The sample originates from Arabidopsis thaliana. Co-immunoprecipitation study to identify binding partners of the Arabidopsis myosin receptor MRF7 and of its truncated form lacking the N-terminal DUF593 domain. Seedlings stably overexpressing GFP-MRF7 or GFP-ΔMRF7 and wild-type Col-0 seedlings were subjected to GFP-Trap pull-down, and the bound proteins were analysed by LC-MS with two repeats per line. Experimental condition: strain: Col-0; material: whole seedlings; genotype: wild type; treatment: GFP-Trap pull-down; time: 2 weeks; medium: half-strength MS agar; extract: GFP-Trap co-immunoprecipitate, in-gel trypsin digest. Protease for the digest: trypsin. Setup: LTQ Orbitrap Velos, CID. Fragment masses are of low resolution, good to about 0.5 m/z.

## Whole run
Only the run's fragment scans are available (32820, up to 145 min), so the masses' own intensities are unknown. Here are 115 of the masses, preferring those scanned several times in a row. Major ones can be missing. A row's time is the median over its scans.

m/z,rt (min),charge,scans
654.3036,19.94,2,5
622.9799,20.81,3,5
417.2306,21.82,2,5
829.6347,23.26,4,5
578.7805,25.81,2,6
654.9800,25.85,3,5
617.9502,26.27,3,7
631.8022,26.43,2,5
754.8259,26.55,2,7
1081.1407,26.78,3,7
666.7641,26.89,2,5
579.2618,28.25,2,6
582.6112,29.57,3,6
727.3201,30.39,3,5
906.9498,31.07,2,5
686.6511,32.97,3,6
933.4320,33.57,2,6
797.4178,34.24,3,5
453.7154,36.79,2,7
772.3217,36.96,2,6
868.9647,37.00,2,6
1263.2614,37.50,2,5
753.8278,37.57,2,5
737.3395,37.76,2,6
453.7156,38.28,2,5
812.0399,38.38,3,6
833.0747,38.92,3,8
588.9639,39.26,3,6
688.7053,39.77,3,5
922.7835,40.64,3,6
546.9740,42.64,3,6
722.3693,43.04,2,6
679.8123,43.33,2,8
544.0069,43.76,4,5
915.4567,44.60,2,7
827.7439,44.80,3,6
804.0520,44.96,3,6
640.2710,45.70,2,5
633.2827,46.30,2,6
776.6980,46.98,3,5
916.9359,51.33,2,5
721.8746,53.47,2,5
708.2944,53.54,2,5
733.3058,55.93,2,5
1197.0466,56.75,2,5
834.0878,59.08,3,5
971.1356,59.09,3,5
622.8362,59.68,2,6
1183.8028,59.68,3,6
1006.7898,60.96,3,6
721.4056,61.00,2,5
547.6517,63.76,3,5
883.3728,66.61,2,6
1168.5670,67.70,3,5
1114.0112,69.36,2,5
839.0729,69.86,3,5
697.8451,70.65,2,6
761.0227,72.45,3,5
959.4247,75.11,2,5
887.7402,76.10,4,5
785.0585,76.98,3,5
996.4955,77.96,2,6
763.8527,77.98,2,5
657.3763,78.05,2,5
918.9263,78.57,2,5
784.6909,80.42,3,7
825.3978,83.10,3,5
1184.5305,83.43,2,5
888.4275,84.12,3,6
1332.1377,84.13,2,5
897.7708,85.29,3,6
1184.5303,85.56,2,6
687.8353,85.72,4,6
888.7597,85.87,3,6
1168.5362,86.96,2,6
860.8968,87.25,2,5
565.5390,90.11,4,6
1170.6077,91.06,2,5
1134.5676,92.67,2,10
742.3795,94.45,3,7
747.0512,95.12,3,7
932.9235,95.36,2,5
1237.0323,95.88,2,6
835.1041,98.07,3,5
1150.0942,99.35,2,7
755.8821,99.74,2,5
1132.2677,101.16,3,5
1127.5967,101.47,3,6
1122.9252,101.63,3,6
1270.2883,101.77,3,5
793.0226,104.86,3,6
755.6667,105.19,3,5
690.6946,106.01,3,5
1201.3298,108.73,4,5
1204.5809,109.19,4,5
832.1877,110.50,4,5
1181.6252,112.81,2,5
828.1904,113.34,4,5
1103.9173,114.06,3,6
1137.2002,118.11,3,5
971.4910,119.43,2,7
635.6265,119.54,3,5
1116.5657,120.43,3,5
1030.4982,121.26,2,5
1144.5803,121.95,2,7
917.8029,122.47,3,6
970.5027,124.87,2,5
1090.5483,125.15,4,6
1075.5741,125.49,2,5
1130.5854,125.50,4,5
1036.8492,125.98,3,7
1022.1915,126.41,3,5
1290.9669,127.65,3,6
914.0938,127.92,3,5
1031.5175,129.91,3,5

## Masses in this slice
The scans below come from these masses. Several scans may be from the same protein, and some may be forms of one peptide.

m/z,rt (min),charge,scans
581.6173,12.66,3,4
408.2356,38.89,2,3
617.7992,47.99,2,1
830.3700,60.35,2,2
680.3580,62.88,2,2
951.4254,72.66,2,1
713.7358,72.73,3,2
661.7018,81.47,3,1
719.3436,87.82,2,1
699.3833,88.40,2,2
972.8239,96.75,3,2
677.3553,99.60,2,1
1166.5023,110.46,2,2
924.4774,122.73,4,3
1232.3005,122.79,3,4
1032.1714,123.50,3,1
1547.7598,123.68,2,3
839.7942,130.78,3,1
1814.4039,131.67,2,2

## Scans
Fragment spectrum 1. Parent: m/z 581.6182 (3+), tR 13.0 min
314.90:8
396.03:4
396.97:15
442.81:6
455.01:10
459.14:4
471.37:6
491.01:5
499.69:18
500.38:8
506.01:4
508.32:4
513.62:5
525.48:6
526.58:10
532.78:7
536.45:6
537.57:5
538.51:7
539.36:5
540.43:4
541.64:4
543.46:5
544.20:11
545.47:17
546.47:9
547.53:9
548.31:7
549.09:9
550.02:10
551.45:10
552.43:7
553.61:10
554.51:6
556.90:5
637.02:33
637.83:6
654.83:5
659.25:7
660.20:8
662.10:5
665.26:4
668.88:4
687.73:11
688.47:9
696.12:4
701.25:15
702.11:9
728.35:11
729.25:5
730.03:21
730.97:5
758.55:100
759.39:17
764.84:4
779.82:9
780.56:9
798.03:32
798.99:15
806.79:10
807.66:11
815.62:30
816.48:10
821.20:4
Putative peptide: INGGEC(+57.02)NGGRPAAVQSR (almost certain, 99%)
Explained peaks: 442.81 -> y8++ | 544.20 -> y16+++ | 637.02 -> y12++ | 701.25 -> y13++ | 728.35 -> y7 | 729.25 -> y7 13C | 730.03 -> y14++ | 758.55 -> y15++ | 815.62 -> y16++

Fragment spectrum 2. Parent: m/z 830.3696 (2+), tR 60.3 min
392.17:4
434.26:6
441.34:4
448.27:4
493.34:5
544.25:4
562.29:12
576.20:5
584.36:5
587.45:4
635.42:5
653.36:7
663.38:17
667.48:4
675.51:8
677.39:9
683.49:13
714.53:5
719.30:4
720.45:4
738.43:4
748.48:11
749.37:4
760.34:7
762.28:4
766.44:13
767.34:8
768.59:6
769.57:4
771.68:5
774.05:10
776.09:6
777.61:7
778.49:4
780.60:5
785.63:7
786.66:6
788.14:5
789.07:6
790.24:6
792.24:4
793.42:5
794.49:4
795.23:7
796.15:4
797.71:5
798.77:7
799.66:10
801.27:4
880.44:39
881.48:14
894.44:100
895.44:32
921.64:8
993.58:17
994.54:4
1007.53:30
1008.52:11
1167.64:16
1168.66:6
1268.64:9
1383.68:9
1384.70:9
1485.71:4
Putative peptide: IYDTC(+57.02)IGC(+57.02)TQC(+71.04)VR (more likely than not, 70%)
Explained peaks: 392.17 -> b3 | 448.27 -> y3 | 493.34 -> b4 | 584.36 -> y9++ | 635.42 -> b5-H2O | 653.36 -> b5 | 677.39 -> y5 | 683.49 -> y11-H2O++ | 738.43 -> a6 | 748.48 -> b6-H2O | 749.37 -> b6-H2O 13C | 766.44 -> b6 | 767.34 -> b6 13C | 774.05 -> y12++ | 894.44 -> y7 | 895.44 -> y7 13C | 1007.53 -> y8 | 1008.52 -> y8 13C | 1167.64 -> y9 | 1168.66 -> y9 13C | 1268.64 -> y10 | 1383.68 -> y11 | 1384.70 -> y11 13C | 1485.71 -> b12

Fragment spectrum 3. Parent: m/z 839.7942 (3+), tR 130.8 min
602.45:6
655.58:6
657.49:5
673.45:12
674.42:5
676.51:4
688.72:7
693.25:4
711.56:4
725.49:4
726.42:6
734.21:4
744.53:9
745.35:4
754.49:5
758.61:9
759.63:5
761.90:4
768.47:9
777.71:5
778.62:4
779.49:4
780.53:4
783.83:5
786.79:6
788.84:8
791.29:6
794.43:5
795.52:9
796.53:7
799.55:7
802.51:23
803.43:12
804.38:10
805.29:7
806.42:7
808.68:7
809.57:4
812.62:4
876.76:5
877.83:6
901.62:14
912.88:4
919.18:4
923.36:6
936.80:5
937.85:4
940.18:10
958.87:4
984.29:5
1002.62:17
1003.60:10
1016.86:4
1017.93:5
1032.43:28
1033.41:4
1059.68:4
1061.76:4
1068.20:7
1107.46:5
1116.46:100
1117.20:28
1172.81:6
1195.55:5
Putative peptide: GASAPAPLLYKEFGITVEAVVDAAK (highly likely, 90%)
Explained peaks: 602.45 -> y6 | 673.45 -> y7 | 674.42 -> y7 13C | 744.53 -> y21+++ | 758.61 -> b15++ | 768.47 -> y22+++ | 802.51 -> y8 | 803.43 -> y8 13C | 901.62 -> y9 | 1002.62 -> y10 | 1003.60 -> y10 13C | 1032.43 -> y19++ | 1116.46 -> y21++ | 1172.81 -> y12

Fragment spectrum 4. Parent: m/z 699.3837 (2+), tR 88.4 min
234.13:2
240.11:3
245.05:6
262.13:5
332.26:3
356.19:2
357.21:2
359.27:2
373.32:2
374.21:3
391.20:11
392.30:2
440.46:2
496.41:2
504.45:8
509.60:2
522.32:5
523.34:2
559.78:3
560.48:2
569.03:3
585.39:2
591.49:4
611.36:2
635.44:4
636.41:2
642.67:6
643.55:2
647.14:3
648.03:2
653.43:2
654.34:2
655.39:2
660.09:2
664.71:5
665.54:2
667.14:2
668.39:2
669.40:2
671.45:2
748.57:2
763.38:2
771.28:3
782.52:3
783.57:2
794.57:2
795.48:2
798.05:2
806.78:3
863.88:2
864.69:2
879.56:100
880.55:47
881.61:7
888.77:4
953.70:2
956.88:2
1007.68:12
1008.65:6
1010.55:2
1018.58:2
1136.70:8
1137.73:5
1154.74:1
Putative peptide: NFEKPFLYLAR (almost certain, 99%)
Explained peaks: 234.13 -> a2 | 245.05 -> b2-NH3 | 262.13 -> b2 | 359.27 -> y3 | 374.21 -> b3-NH3 | 391.20 -> b3 | 392.30 -> b3 13C | 440.46 -> y7++ | 522.32 -> y4 | 523.34 -> y4 13C | 569.03 -> y9++ | 635.44 -> y5 | 636.41 -> y5 13C | 763.38 -> b6 | 782.52 -> y6 | 879.56 -> y7 | 880.55 -> y7 13C | 1007.68 -> y8 | 1008.65 -> y8 13C | 1136.70 -> y9 | 1137.73 -> y9 13C

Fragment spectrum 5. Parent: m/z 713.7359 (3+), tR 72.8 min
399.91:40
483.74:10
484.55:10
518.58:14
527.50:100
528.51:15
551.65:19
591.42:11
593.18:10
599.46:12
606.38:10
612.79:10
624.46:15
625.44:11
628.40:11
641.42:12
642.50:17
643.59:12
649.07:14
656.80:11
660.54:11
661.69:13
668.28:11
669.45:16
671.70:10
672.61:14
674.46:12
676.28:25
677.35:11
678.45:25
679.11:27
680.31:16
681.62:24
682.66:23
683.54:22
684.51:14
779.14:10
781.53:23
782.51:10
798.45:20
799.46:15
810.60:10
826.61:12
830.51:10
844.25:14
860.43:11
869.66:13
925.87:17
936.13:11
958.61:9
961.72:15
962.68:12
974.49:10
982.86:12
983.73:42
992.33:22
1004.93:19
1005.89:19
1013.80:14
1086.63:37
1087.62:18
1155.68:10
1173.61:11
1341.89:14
Putative peptide: ISASESRLIESPAPGIISRR (almost certain, 99%)
Explained peaks: 399.91 -> y7++ | 527.50 -> y10++ | 671.70 -> b13++ | 676.28 -> y19+++ | 798.45 -> y7 | 826.61 -> y15++ | 844.25 -> b8 | 869.66 -> y8 | 1013.80 -> y19++ | 1086.63 -> b10 | 1087.62 -> b10 13C | 1173.61 -> b11 | 1341.89 -> b13

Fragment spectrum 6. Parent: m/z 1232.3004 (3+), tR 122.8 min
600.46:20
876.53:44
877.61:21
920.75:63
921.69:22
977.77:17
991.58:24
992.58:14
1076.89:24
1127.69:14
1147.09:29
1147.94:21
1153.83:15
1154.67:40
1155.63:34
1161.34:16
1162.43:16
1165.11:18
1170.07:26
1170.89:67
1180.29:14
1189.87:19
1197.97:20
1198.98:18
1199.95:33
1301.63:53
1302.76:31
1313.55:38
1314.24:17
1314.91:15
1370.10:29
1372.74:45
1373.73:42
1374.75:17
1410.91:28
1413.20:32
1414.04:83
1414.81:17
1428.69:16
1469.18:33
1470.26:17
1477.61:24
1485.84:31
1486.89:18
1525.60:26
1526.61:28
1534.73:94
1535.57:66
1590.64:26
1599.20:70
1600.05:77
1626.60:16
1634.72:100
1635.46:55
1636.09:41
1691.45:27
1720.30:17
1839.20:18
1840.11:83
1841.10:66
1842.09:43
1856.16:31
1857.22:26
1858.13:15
Putative peptide: VSAGLAENQSLSEAWAKIPEKLAFYDYIGNNPAK (almost certain, 99%)
Explained peaks: 600.46 -> y6 | 876.53 -> y8 | 877.61 -> y8 13C | 920.75 -> y16++ | 991.58 -> y9 | 992.58 -> y9 13C | 1076.89 -> y19++ | 1127.69 -> y30+++ or b31+++ | 1154.67 -> y10 | 1155.63 -> y10 13C | 1162.43 -> b22++ | 1170.07 -> y20++ | 1197.97 -> b23++ | 1301.63 -> y11 | 1302.76 -> y11 13C | 1313.55 -> y23++ | 1370.10 -> y24++ | 1372.74 -> y12 | 1373.73 -> y12 13C | 1413.20 -> y25++ | 1477.61 -> y26++ | 1485.84 -> y13 | 1486.89 -> y13 13C | 1534.73 -> y27++ | 1599.20 -> y28++ | 1634.72 -> y29++ | 1840.11 -> y16 | 1841.10 -> y16 13C | 1856.16 -> b18 | 1857.22 -> b18 13C

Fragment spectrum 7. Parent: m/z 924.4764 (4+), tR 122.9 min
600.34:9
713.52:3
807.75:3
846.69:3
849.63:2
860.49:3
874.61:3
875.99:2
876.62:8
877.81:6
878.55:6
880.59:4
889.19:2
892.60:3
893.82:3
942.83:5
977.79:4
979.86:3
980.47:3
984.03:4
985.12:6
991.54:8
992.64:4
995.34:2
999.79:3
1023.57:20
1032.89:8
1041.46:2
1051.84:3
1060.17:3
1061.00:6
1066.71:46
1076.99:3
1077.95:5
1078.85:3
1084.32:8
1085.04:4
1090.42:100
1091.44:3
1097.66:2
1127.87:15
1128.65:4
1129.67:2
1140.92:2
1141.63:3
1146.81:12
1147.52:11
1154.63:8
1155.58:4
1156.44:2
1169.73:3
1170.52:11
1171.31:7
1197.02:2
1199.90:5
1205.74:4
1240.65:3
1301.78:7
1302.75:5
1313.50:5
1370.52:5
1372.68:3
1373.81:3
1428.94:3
The same neutral mass as scan 6, at another charge and at about the same time. Recurring here: scan 6's y6, y8, y9, y10, y11, y12 and y20++.
Putative peptide: VSAGLAENQSLSEAWAKIPEKLAFYDYIGNNPAK (almost certain, 99%)
Explained peaks: 600.34 -> y6 | 713.52 -> y7 | 876.62 -> y8 | 991.54 -> y9 | 992.64 -> y9 13C | 1023.57 -> y27+++ | 1127.87 -> y30+++ or b31+++ | 1146.81 -> y31+++ | 1154.63 -> y10 | 1155.58 -> y10 13C | 1169.73 -> y20++ | 1170.52 -> y32+++ | 1301.78 -> y11 | 1302.75 -> y11 13C | 1372.68 -> y12 | 1373.81 -> y12 13C

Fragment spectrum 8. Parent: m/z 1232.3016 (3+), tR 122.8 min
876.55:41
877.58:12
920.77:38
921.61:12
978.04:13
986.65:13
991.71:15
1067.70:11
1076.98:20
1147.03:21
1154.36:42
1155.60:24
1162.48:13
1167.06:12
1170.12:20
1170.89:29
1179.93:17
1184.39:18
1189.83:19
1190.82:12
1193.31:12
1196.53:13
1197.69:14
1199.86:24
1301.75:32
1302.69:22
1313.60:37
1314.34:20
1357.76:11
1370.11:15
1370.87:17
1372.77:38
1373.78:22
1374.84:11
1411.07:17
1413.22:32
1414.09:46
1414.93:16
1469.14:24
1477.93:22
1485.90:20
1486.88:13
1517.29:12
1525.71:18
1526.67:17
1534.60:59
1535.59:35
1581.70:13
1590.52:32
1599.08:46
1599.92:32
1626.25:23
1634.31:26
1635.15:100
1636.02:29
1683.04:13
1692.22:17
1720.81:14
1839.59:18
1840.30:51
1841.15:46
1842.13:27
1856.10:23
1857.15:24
The same precursor as scan 6 and at about the same time. The peaks in common include that scan's y13, y16++, y19++, y23++, y24++, y25++, y27++ and y28++.
Putative peptide: VSAGLAENQSLSEAWAKIPEKLAFYDYIGNNPAK (highly likely, 90%)
Explained peaks: 876.55 -> y8 | 877.58 -> y8 13C | 920.77 -> y16++ | 991.71 -> y9 | 1076.98 -> y19++ | 1162.48 -> b22++ | 1197.69 -> b23++ | 1301.75 -> y11 | 1302.69 -> y11 13C | 1313.60 -> y23++ | 1357.76 -> b14 | 1370.11 -> y24++ | 1372.77 -> y12 | 1373.78 -> y12 13C | 1413.22 -> y25++ | 1485.90 -> y13 | 1486.88 -> y13 13C | 1534.60 -> y27++ | 1599.08 -> y28++ | 1634.31 -> y29++ or b30++ | 1856.10 -> b18 | 1857.15 -> b18 13C

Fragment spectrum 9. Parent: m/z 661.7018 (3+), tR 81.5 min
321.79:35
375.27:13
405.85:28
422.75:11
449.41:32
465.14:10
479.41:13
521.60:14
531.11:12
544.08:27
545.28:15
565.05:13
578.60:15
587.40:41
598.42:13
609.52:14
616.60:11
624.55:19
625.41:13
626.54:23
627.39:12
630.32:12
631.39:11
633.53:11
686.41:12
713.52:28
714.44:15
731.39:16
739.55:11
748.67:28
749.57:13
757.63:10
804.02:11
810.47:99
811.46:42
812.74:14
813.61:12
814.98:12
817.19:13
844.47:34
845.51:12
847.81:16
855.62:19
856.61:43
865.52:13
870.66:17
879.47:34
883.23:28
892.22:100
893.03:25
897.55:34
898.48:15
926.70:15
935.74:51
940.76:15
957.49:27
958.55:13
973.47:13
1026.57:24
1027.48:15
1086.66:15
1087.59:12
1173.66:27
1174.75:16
Compared with scan 5, this peptide measures about 156.10 Da lighter. Shared peaks include scan 5's b8, b10 and b11. Moved by the same mass, divided by the ion's charge: that scan's y7++ to 321.79 (y6++ here), y8 to 713.52 (y7 here), y10++ to 449.41 (y9++ here), y19++ to 935.74 (y18++ here).
Putative peptide: ISASESRLIESPAPGIISR (almost certain, 99%)
Explained peaks: 321.79 -> y6++ | 375.27 -> y3 | 405.85 -> y8++ | 422.75 -> b8++ | 449.41 -> y9++ | 479.41 -> b9++ | 544.08 -> b10++ | 587.40 -> b11++ | 713.52 -> y7 | 714.44 -> y7 13C | 731.39 -> b7 | 739.55 -> b15-H2O++ or y14-H2O++ | 748.67 -> y14++ or b15++ | 810.47 -> y8 | 811.46 -> y8 13C | 844.47 -> b8 | 845.51 -> b8 13C | 856.61 -> y16++ | 892.22 -> y17++ | 897.55 -> y9 | 898.48 -> y9 13C | 935.74 -> y18++ | 957.49 -> b9 | 958.55 -> b9 13C | 1026.57 -> y10 | 1027.48 -> y10 13C | 1086.66 -> b10 | 1087.59 -> b10 13C | 1173.66 -> b11 | 1174.75 -> b11 13C

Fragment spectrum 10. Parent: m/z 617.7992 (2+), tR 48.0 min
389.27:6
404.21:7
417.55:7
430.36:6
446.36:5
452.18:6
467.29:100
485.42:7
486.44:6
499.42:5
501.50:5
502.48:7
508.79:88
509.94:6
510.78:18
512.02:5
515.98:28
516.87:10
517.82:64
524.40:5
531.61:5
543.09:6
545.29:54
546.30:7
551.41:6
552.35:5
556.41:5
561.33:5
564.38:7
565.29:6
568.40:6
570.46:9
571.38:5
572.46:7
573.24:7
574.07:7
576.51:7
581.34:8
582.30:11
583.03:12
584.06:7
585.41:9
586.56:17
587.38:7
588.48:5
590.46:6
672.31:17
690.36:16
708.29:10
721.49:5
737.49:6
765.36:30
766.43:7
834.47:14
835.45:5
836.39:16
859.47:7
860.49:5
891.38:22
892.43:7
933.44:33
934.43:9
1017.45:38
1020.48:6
Putative peptide: AETPAGYPC(+57.02)IR (almost certain, 99%)
Explained peaks: 452.18 -> b5-H2O | 467.29 -> y8++ | 508.79 -> y9-H2O++ | 517.82 -> y9++ | 545.29 -> y4 | 546.30 -> y4 13C | 582.30 -> y10++ | 672.31 -> b7-H2O | 690.36 -> b7 | 708.29 -> y5 | 765.36 -> y6 | 766.43 -> y6 13C | 836.39 -> y7 | 933.44 -> y8 | 934.43 -> y8 13C | 1017.45 -> y9-NH3

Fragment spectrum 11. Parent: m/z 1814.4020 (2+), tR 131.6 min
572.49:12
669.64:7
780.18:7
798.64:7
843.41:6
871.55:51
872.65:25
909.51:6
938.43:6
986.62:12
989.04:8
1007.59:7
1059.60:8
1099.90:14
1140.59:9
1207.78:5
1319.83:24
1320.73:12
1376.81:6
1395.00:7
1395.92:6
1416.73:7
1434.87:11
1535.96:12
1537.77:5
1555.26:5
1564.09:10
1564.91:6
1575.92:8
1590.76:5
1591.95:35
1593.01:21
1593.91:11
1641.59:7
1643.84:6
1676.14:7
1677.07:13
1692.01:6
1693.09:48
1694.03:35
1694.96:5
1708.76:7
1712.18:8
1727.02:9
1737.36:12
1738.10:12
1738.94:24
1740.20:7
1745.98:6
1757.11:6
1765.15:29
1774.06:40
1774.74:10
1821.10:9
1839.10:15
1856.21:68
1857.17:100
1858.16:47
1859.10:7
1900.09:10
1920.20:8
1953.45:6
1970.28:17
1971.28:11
Putative peptide: QSQSAPLTVEEQIM(+15.99)TIYTGTNGYLDGLEIGQVR (highly likely, 90%)
Explained peaks: 572.49 -> y5 | 871.55 -> y8 | 872.65 -> y8 13C | 986.62 -> y9 | 1099.90 -> y10 | 1319.83 -> y12 | 1320.73 -> y12 13C | 1395.00 -> b13-NH3 | 1395.92 -> b13-NH3 13C | 1416.73 -> y13-NH3 | 1564.09 -> y28++ | 1591.95 -> y15 | 1593.01 -> y15 13C | 1676.14 -> y16-NH3 | 1693.09 -> y16 | 1694.03 -> y16 13C | 1839.10 -> y17-NH3 | 1856.21 -> y17

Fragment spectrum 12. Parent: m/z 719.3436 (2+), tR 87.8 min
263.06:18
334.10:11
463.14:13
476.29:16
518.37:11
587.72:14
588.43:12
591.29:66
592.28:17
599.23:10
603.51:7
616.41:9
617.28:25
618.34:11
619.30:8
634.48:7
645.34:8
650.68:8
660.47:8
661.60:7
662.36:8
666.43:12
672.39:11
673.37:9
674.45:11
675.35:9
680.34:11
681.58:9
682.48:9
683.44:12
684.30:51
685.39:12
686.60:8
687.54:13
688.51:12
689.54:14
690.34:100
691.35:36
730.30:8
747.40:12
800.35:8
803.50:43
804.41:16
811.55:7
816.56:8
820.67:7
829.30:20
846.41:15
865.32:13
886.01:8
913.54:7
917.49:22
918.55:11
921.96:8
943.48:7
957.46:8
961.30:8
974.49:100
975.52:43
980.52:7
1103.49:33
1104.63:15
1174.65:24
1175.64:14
Putative peptide: FDAEGNLVDEVTK via the M+1 peak (highly likely, 85%)
Explained peaks: 263.06 -> b2 | 334.10 -> b3 | 463.14 -> b4 | 476.29 -> y4 | 587.72 -> y11++ | 591.29 -> y5 | 592.28 -> y5 13C | 617.28 -> b6-NH3 | 618.34 -> b6-NH3 13C | 645.34 -> y12++ | 672.39 -> y6-H2O | 690.34 -> y6 | 691.35 -> y6 13C | 730.30 -> b7-NH3 | 747.40 -> b7 | 803.50 -> y7 | 804.41 -> y7 13C | 829.30 -> b8-NH3 | 846.41 -> b8 | 917.49 -> y8 | 918.55 -> y8 13C | 943.48 -> b9-H2O | 957.46 -> y9-NH3 | 961.30 -> b9 | 974.49 -> y9 | 975.52 -> y9 13C | 1103.49 -> y10 | 1104.63 -> y10 13C | 1174.65 -> y11 | 1175.64 -> y11 13C

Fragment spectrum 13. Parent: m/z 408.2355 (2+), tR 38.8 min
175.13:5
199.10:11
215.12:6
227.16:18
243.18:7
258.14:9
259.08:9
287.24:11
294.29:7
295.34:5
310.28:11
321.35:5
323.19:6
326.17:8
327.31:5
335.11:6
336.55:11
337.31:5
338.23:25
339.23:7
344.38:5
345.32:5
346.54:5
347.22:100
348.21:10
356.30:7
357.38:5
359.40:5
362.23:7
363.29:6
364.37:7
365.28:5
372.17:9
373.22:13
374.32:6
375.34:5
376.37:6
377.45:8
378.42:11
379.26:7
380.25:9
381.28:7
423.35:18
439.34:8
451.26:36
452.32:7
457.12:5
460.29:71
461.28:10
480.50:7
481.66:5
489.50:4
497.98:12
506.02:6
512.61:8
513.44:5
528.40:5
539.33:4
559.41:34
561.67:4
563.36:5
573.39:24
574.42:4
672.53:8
Putative peptide: no reliable match

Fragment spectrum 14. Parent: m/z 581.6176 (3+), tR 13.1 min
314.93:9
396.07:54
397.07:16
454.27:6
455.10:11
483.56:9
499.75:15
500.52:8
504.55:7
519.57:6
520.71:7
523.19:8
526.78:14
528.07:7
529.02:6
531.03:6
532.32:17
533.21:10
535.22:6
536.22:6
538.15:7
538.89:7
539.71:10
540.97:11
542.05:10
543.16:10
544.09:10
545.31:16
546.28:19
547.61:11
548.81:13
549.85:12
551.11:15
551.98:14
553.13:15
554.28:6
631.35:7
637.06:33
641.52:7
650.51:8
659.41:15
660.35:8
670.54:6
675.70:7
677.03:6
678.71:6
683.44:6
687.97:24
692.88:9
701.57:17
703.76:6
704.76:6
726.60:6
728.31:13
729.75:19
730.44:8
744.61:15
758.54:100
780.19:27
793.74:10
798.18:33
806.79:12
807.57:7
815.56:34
The same precursor as scan 1 and at about the same time. Recurring here: that scan's y7, y12++, y13++, y14++, y15++ and y16++.
Putative peptide: INGGEC(+57.02)NGGRPAAVQSR (almost certain, 99%)
Explained peaks: 454.27 -> b5-NH3 | 637.06 -> y12++ | 701.57 -> y13++ | 728.31 -> y7 | 729.75 -> y14++ | 758.54 -> y15++ | 815.56 -> y16++

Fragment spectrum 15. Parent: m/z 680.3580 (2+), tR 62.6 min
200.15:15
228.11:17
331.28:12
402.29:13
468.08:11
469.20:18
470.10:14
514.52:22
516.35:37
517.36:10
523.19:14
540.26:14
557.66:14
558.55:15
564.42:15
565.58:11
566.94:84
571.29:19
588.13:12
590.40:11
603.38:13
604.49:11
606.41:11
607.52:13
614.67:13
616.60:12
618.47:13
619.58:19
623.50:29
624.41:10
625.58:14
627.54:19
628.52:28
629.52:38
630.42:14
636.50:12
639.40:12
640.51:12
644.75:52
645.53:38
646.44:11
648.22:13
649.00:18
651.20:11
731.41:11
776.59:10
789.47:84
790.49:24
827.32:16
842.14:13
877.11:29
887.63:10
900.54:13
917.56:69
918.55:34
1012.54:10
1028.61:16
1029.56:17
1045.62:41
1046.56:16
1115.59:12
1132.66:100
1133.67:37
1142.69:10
Putative peptide: NLSQQC(+57.02)LNALAK (almost certain, 99%)
Explained peaks: 200.15 -> a2 or y2-H2O | 228.11 -> b2 | 331.28 -> y3 | 402.29 -> y4 | 516.35 -> y5 | 517.36 -> y5 13C | 566.94 -> y10++ | 571.29 -> b5 | 623.50 -> y11++ | 629.52 -> y6 | 630.42 -> y6 13C | 731.41 -> b6 | 789.47 -> y7 | 790.49 -> y7 13C | 900.54 -> y8-NH3 | 917.56 -> y8 | 918.55 -> y8 13C | 1012.54 -> b9-NH3 | 1028.61 -> y9-NH3 | 1029.56 -> b9 | 1045.62 -> y9 | 1046.56 -> y9 13C | 1115.59 -> y10-NH3 | 1132.66 -> y10 | 1133.67 -> y10 13C | 1142.69 -> b10

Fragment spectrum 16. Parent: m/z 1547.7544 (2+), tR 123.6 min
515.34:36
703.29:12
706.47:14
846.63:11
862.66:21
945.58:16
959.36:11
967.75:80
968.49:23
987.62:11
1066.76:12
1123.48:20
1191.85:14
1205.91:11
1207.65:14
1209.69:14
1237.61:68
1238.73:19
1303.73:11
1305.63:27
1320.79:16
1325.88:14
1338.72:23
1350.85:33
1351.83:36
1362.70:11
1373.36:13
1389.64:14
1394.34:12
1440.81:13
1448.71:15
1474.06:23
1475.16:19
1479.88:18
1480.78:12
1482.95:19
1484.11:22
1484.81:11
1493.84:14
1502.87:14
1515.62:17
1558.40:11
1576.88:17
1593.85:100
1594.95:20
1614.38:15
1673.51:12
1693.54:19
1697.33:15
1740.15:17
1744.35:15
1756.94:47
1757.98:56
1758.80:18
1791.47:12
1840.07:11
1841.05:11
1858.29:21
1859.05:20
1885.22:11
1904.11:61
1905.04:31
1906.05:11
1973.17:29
Putative peptide: YSVEQVGVTVEFYGGELNGVSYSDPATVK (almost certain, 99%)
Explained peaks: 515.34 -> y5 | 706.47 -> b6 | 862.66 -> b8 | 945.58 -> b9-H2O | 967.75 -> y9 | 1066.76 -> y10 or y20++ | 1123.48 -> y11 | 1191.85 -> b11 | 1237.61 -> y12 | 1238.73 -> y12 13C | 1320.79 -> b12-H2O | 1338.72 -> b12 | 1350.85 -> y13 | 1373.36 -> y26++ | 1479.88 -> y14 | 1480.78 -> y14 13C | 1484.81 -> b13-NH3 | 1576.88 -> y16-NH3 | 1593.85 -> y16 | 1594.95 -> y16 13C | 1756.94 -> y17 | 1757.98 -> y17 13C | 1840.07 -> b17-H2O | 1841.05 -> b17-H2O 13C | 1904.11 -> y18 | 1905.04 -> y18 13C

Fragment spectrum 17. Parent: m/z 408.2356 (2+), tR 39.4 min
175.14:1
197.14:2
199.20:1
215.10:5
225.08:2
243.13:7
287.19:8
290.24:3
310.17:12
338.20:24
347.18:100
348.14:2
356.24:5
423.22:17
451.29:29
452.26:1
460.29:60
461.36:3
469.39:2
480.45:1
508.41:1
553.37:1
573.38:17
Putative peptide: none found

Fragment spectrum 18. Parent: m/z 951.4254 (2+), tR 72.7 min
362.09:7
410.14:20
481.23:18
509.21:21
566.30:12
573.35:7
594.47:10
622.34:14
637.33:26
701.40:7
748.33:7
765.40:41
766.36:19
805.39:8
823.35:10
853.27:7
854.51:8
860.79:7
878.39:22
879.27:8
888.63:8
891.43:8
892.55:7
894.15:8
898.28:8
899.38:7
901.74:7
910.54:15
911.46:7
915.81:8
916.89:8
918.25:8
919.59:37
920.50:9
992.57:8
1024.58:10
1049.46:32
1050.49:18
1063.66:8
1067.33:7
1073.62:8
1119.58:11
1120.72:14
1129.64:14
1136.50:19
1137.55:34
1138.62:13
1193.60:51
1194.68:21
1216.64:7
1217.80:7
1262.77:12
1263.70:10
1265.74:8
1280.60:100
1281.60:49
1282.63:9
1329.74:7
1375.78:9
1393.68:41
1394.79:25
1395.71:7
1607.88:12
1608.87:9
Putative peptide: FM(+15.99)DVISGSGNIQADM(+15.99)ER (almost certain, 99%)
Explained peaks: 410.14 -> b3 | 481.23 -> a4 | 509.21 -> b4 | 566.30 -> y4 | 622.34 -> b5 | 637.33 -> y5 | 765.40 -> y6 | 766.36 -> b7 | 853.27 -> b8 | 878.39 -> y7 | 879.27 -> y7 13C | 910.54 -> b9 | 911.46 -> b9 13C | 992.57 -> y8 | 1024.58 -> b10 | 1049.46 -> y9 | 1050.49 -> y9 13C | 1119.58 -> b11-H2O | 1136.50 -> y10 | 1137.55 -> b11 | 1138.62 -> b11 13C | 1193.60 -> y11 | 1194.68 -> y11 13C | 1265.74 -> b12 | 1280.60 -> y12 | 1281.60 -> y12 13C | 1393.68 -> y13 | 1394.79 -> y13 13C | 1607.88 -> y15 | 1608.87 -> y15 13C

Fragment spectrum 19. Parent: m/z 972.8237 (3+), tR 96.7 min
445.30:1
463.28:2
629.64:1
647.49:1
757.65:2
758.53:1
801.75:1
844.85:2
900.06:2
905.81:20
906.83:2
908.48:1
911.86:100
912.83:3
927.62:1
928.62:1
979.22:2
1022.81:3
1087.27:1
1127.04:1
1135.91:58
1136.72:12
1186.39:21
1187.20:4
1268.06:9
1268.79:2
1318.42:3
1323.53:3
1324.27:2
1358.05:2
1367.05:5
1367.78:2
Putative peptide: ALPTYTPESPGDATRNLSQQC(+57.02)LNALAK (highly likely, 90%)
Explained peaks: 757.65 -> y21+++ | 844.85 -> y15++ | 905.81 -> y25-H2O+++ or y25-NH3+++ | 911.86 -> y25+++ | 1022.81 -> y19++ | 1135.91 -> y21++ | 1186.39 -> y22++ | 1268.06 -> y23++ | 1318.42 -> y24++ | 1367.05 -> y25++

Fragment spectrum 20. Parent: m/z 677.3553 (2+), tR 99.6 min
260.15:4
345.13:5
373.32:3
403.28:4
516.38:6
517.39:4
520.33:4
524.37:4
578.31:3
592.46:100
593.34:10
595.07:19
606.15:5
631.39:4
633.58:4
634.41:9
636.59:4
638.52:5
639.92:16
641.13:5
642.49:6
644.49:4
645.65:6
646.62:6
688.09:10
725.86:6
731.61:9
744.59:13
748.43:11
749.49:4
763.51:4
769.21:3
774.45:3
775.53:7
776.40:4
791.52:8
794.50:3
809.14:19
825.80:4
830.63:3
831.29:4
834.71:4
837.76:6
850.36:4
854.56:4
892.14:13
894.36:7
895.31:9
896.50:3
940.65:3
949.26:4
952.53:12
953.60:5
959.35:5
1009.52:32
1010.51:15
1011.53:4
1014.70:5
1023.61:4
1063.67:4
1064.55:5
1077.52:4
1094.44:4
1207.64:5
Putative peptide: GLC(+71.04)GGFNNFIIK (highly likely, 90%)
Explained peaks: 260.15 -> y2 | 345.13 -> b3 | 373.32 -> y3 | 520.33 -> y4 | 578.31 -> a6 | 592.46 -> y10++ | 634.41 -> y5 | 748.43 -> y6 | 749.49 -> y6 13C | 895.31 -> y7 | 896.50 -> y7 13C | 952.53 -> y8 | 953.60 -> y8 13C | 1009.52 -> y9 | 1010.51 -> y9 13C | 1077.52 -> b10-NH3 | 1094.44 -> b10 | 1207.64 -> b11

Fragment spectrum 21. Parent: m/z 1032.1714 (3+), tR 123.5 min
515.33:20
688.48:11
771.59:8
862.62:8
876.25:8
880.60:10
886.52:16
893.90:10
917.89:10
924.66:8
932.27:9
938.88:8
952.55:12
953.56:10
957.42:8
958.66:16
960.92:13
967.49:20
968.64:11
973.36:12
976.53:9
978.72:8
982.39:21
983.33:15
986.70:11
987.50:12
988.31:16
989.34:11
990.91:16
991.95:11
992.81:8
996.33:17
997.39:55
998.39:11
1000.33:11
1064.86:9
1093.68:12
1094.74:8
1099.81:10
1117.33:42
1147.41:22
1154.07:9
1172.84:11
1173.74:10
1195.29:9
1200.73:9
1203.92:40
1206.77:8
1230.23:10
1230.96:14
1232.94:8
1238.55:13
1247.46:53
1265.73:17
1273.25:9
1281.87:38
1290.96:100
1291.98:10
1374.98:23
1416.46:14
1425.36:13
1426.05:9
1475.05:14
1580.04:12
Putative peptide: YSVEQVGVTVEFYGGELNGVSYSDPATVK (about even, 60%)
Explained peaks: 515.33 -> y5 | 880.60 -> y8 | 952.55 -> y18++ | 967.49 -> y9 | 968.64 -> y9 13C | 986.70 -> b18++ | 1064.86 -> b20++ | 1117.33 -> y21++ | 1195.29 -> y23++ | 1232.94 -> b23++ | 1281.87 -> b24-H2O++ | 1290.96 -> b24++ | 1374.98 -> b26++ | 1425.36 -> b27++ | 1475.05 -> b28++

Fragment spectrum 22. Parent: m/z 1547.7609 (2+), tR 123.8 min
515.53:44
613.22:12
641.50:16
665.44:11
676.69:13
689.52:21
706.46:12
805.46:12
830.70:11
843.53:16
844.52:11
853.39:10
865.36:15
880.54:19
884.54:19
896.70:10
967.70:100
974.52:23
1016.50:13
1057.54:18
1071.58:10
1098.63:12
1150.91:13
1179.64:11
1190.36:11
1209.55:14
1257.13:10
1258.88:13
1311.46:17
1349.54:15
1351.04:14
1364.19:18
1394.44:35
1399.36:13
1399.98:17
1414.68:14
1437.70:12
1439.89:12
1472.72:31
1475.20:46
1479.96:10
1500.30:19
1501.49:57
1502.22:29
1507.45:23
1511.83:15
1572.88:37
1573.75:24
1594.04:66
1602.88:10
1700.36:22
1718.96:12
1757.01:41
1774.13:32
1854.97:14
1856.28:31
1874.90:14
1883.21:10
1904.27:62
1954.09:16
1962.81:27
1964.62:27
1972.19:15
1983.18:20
The same precursor as scan 16 and at about the same time. The peaks in common include scan 16's b6, y5, y9, y13, y14, y16, y17 and y18.
Putative peptide: YSVEQVGVTVEFYGGELNGVSYSDPATVK (highly likely, 90%)
Explained peaks: 515.53 -> y5 | 689.52 -> b6-NH3 | 706.46 -> b6 | 880.54 -> y8 | 967.70 -> y9 | 1351.04 -> y13 | 1479.96 -> y14 | 1594.04 -> y16 | 1757.01 -> y17 | 1904.27 -> y18 | 1954.09 -> b18-H2O | 1972.19 -> b18

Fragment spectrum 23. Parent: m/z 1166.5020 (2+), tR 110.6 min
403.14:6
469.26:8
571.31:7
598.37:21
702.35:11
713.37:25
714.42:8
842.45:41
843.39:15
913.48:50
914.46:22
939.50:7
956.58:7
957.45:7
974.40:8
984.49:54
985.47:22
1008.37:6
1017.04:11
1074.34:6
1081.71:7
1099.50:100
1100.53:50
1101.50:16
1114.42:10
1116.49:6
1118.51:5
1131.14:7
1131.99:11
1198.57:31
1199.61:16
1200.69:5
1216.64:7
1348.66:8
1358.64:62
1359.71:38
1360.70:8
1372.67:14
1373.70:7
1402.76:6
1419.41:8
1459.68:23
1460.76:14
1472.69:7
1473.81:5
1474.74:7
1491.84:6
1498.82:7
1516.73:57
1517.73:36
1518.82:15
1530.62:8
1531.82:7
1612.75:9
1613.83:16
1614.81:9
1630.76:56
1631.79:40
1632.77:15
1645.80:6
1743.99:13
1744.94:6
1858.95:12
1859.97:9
Putative peptide: GE(+14.02)IC(+57.02)DINGTC(+57.02)VDAAEDEFFR (about even, 45%) or GEIC(+57.02)D(+14.02)INGTC(+57.02)VDAAEDEFFR (about even, 40%)
Localization is not certain.
Explained peaks (first sequence): 469.26 -> y3 | 571.31 -> b5-H2O | 598.37 -> y4 | 702.35 -> b6 | 713.37 -> y5 | 714.42 -> y5 13C | 842.45 -> y6 | 843.39 -> y6 13C | 913.48 -> y7 | 914.46 -> y7 13C | 956.58 -> b9-H2O | 957.45 -> b9-NH3 | 974.40 -> b9 | 984.49 -> y8 | 985.47 -> y8 13C | 1099.50 -> y9 | 1100.53 -> y9 13C | 1116.49 -> b10-H2O | 1198.57 -> y10 | 1199.61 -> y10 13C | 1216.64 -> b11-NH3 | 1348.66 -> b12 | 1358.64 -> y11 | 1359.71 -> y11 13C | 1402.76 -> b13-NH3 | 1459.68 -> y12 | 1460.76 -> y12 13C | 1472.69 -> b14-H2O | 1498.82 -> y13-H2O | 1516.73 -> y13 | 1517.73 -> y13 13C | 1612.75 -> y14-H2O | 1630.76 -> y14 | 1631.79 -> y14 13C | 1743.99 -> y15 | 1744.94 -> y15 13C | 1858.95 -> y16 | 1859.97 -> y16 13C

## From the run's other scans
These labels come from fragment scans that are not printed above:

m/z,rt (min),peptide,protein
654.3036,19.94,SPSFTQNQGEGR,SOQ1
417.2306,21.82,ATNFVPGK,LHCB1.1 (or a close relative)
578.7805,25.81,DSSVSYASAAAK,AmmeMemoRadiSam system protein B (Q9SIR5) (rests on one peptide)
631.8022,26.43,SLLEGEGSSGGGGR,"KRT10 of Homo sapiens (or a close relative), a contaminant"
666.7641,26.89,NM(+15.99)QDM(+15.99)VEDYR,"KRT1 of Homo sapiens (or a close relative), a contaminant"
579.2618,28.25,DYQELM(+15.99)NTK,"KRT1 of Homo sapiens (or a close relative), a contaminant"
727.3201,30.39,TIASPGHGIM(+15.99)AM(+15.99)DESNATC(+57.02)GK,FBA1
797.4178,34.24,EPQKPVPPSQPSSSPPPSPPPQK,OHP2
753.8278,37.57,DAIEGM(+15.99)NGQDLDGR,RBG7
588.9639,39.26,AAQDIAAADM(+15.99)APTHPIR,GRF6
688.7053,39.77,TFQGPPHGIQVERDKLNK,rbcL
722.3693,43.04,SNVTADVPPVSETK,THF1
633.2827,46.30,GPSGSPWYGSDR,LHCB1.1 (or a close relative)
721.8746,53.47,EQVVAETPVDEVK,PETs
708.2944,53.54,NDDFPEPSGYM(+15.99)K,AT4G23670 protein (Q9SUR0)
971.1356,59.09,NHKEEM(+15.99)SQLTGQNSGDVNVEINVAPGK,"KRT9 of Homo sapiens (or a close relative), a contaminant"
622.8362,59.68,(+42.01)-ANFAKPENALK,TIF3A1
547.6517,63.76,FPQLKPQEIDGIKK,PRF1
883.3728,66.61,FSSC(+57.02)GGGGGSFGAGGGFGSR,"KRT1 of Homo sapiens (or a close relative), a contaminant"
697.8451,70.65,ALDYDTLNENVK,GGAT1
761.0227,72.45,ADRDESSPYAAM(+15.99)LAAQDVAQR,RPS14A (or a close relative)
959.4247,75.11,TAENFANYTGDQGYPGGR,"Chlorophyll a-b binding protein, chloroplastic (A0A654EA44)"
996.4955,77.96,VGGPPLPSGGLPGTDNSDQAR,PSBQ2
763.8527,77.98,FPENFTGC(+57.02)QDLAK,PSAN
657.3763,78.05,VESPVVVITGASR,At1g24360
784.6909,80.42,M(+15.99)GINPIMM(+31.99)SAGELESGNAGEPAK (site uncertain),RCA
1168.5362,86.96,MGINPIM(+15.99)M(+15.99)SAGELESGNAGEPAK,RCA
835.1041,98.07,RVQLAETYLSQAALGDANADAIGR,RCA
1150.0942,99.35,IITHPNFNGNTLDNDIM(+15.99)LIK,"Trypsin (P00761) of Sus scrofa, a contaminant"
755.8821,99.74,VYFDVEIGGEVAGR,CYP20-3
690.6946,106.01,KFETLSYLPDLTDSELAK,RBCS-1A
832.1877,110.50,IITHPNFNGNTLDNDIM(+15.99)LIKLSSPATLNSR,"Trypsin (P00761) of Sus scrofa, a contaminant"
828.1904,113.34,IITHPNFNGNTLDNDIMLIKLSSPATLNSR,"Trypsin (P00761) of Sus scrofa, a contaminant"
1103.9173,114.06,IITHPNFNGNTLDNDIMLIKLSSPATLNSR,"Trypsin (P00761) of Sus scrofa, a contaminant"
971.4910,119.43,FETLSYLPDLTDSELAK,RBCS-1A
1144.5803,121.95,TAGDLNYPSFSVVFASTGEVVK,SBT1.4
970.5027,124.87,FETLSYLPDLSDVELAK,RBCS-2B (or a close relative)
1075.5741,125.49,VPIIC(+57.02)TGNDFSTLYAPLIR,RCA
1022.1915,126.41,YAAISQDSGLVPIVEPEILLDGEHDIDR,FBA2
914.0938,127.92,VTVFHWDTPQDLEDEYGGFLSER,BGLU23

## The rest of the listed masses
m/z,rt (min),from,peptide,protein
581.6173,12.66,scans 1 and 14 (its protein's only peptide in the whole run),INGGEC(+57.02)NGGRPAAVQSR,At2g43610 (rests on one peptide)
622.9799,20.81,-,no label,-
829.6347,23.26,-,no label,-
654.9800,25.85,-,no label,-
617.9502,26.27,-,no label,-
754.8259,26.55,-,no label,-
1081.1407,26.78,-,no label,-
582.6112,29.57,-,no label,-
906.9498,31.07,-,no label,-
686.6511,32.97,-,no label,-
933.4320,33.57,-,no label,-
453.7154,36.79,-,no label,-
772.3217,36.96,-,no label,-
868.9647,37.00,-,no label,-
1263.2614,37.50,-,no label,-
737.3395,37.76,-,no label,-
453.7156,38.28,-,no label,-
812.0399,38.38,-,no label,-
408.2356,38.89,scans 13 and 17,no label,-
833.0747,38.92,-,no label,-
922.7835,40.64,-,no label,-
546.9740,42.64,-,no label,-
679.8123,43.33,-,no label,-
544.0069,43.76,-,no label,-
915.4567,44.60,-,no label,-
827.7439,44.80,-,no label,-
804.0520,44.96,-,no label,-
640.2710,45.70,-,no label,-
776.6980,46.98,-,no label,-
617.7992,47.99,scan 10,AETPAGYPC(+57.02)IR,GLP1
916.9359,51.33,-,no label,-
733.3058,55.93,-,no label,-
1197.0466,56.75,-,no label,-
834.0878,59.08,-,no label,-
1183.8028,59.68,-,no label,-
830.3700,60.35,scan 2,IYDTC(+57.02)IGC(+57.02)TQC(+71.04)VR (uncertain),"psaC, if the peptide is right"
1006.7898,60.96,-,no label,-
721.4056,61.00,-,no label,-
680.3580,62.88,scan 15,NLSQQC(+57.02)LNALAK,TKL-1 (or a close relative)
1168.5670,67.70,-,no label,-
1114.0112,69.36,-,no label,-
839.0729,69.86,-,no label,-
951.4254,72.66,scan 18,FM(+15.99)DVISGSGNIQADM(+15.99)ER,GLTP1
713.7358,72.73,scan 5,ISASESRLIESPAPGIISRR,atpA
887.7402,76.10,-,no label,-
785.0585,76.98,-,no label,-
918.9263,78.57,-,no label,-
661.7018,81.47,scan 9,ISASESRLIESPAPGIISR,atpA
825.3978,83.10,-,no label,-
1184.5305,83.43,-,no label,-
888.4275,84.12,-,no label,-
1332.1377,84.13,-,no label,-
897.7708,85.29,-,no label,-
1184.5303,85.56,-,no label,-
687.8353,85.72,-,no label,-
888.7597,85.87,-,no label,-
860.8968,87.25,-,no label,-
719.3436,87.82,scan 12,FDAEGNLVDEVTK via the M+1 peak,NQR
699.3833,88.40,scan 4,NFEKPFLYLAR,hypothetical protein (A0A7G2FBV7) (or a close relative)
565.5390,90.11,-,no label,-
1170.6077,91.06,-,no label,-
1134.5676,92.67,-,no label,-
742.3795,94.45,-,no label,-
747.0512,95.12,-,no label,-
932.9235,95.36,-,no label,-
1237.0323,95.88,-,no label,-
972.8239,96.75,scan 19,ALPTYTPESPGDATRNLSQQC(+57.02)LNALAK,TKL-1
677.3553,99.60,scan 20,GLC(+71.04)GGFNNFIIK,ATPC1
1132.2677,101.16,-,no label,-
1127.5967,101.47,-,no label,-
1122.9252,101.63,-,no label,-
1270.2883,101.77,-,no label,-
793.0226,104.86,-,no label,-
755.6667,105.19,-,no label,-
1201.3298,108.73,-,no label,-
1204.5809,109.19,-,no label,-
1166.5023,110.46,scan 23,GE(+14.02)IC(+57.02)DINGTC(+57.02)VDAAEDEFFR (site uncertain),ATPC1
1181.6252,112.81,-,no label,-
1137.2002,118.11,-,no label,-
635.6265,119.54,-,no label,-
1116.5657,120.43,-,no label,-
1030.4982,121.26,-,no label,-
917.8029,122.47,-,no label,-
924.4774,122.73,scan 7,VSAGLAENQSLSEAWAKIPEKLAFYDYIGNNPAK,psbB
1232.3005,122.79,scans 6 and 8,VSAGLAENQSLSEAWAKIPEKLAFYDYIGNNPAK,psbB
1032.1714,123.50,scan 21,YSVEQVGVTVEFYGGELNGVSYSDPATVK (uncertain),"psbB, if the peptide is right"
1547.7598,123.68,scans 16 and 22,YSVEQVGVTVEFYGGELNGVSYSDPATVK,psbB
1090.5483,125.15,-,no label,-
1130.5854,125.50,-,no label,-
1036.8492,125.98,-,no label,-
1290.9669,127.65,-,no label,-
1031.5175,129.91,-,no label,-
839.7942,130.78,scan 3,GASAPAPLLYKEFGITVEAVVDAAK,TKL-1
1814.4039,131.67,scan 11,QSQSAPLTVEEQIM(+15.99)TIYTGTNGYLDGLEIGQVR,atpA

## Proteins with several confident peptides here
- Scans 3, 15 and 19: 3 peptides of Transketolase-1, chloroplastic (TKL-1, Q8RWV0). These scans cover residues 420-446 and 714-738 of its 741 residues. 1 of the peptides could also come from a close relative.
- Scans 5, 9 and 11: 3 peptides of ATP synthase subunit alpha, chloroplastic (atpA, P56757). These scans cover residues 122-141 and 423-455 of its 507 residues.
- Scans 6, 7, 8, 16 and 22: 2 peptides of Photosystem II CP47 reaction center protein (psbB, P56777). These scans cover residues 288-321 and 390-418 of its 508 residues. Scan 21 may belong here too.
- Scans 20 and 23: 2 peptides of ATP synthase gamma chain 1, chloroplastic (ATPC1, Q01908). These scans cover residues 137-148 and 246-265 of its 373 residues.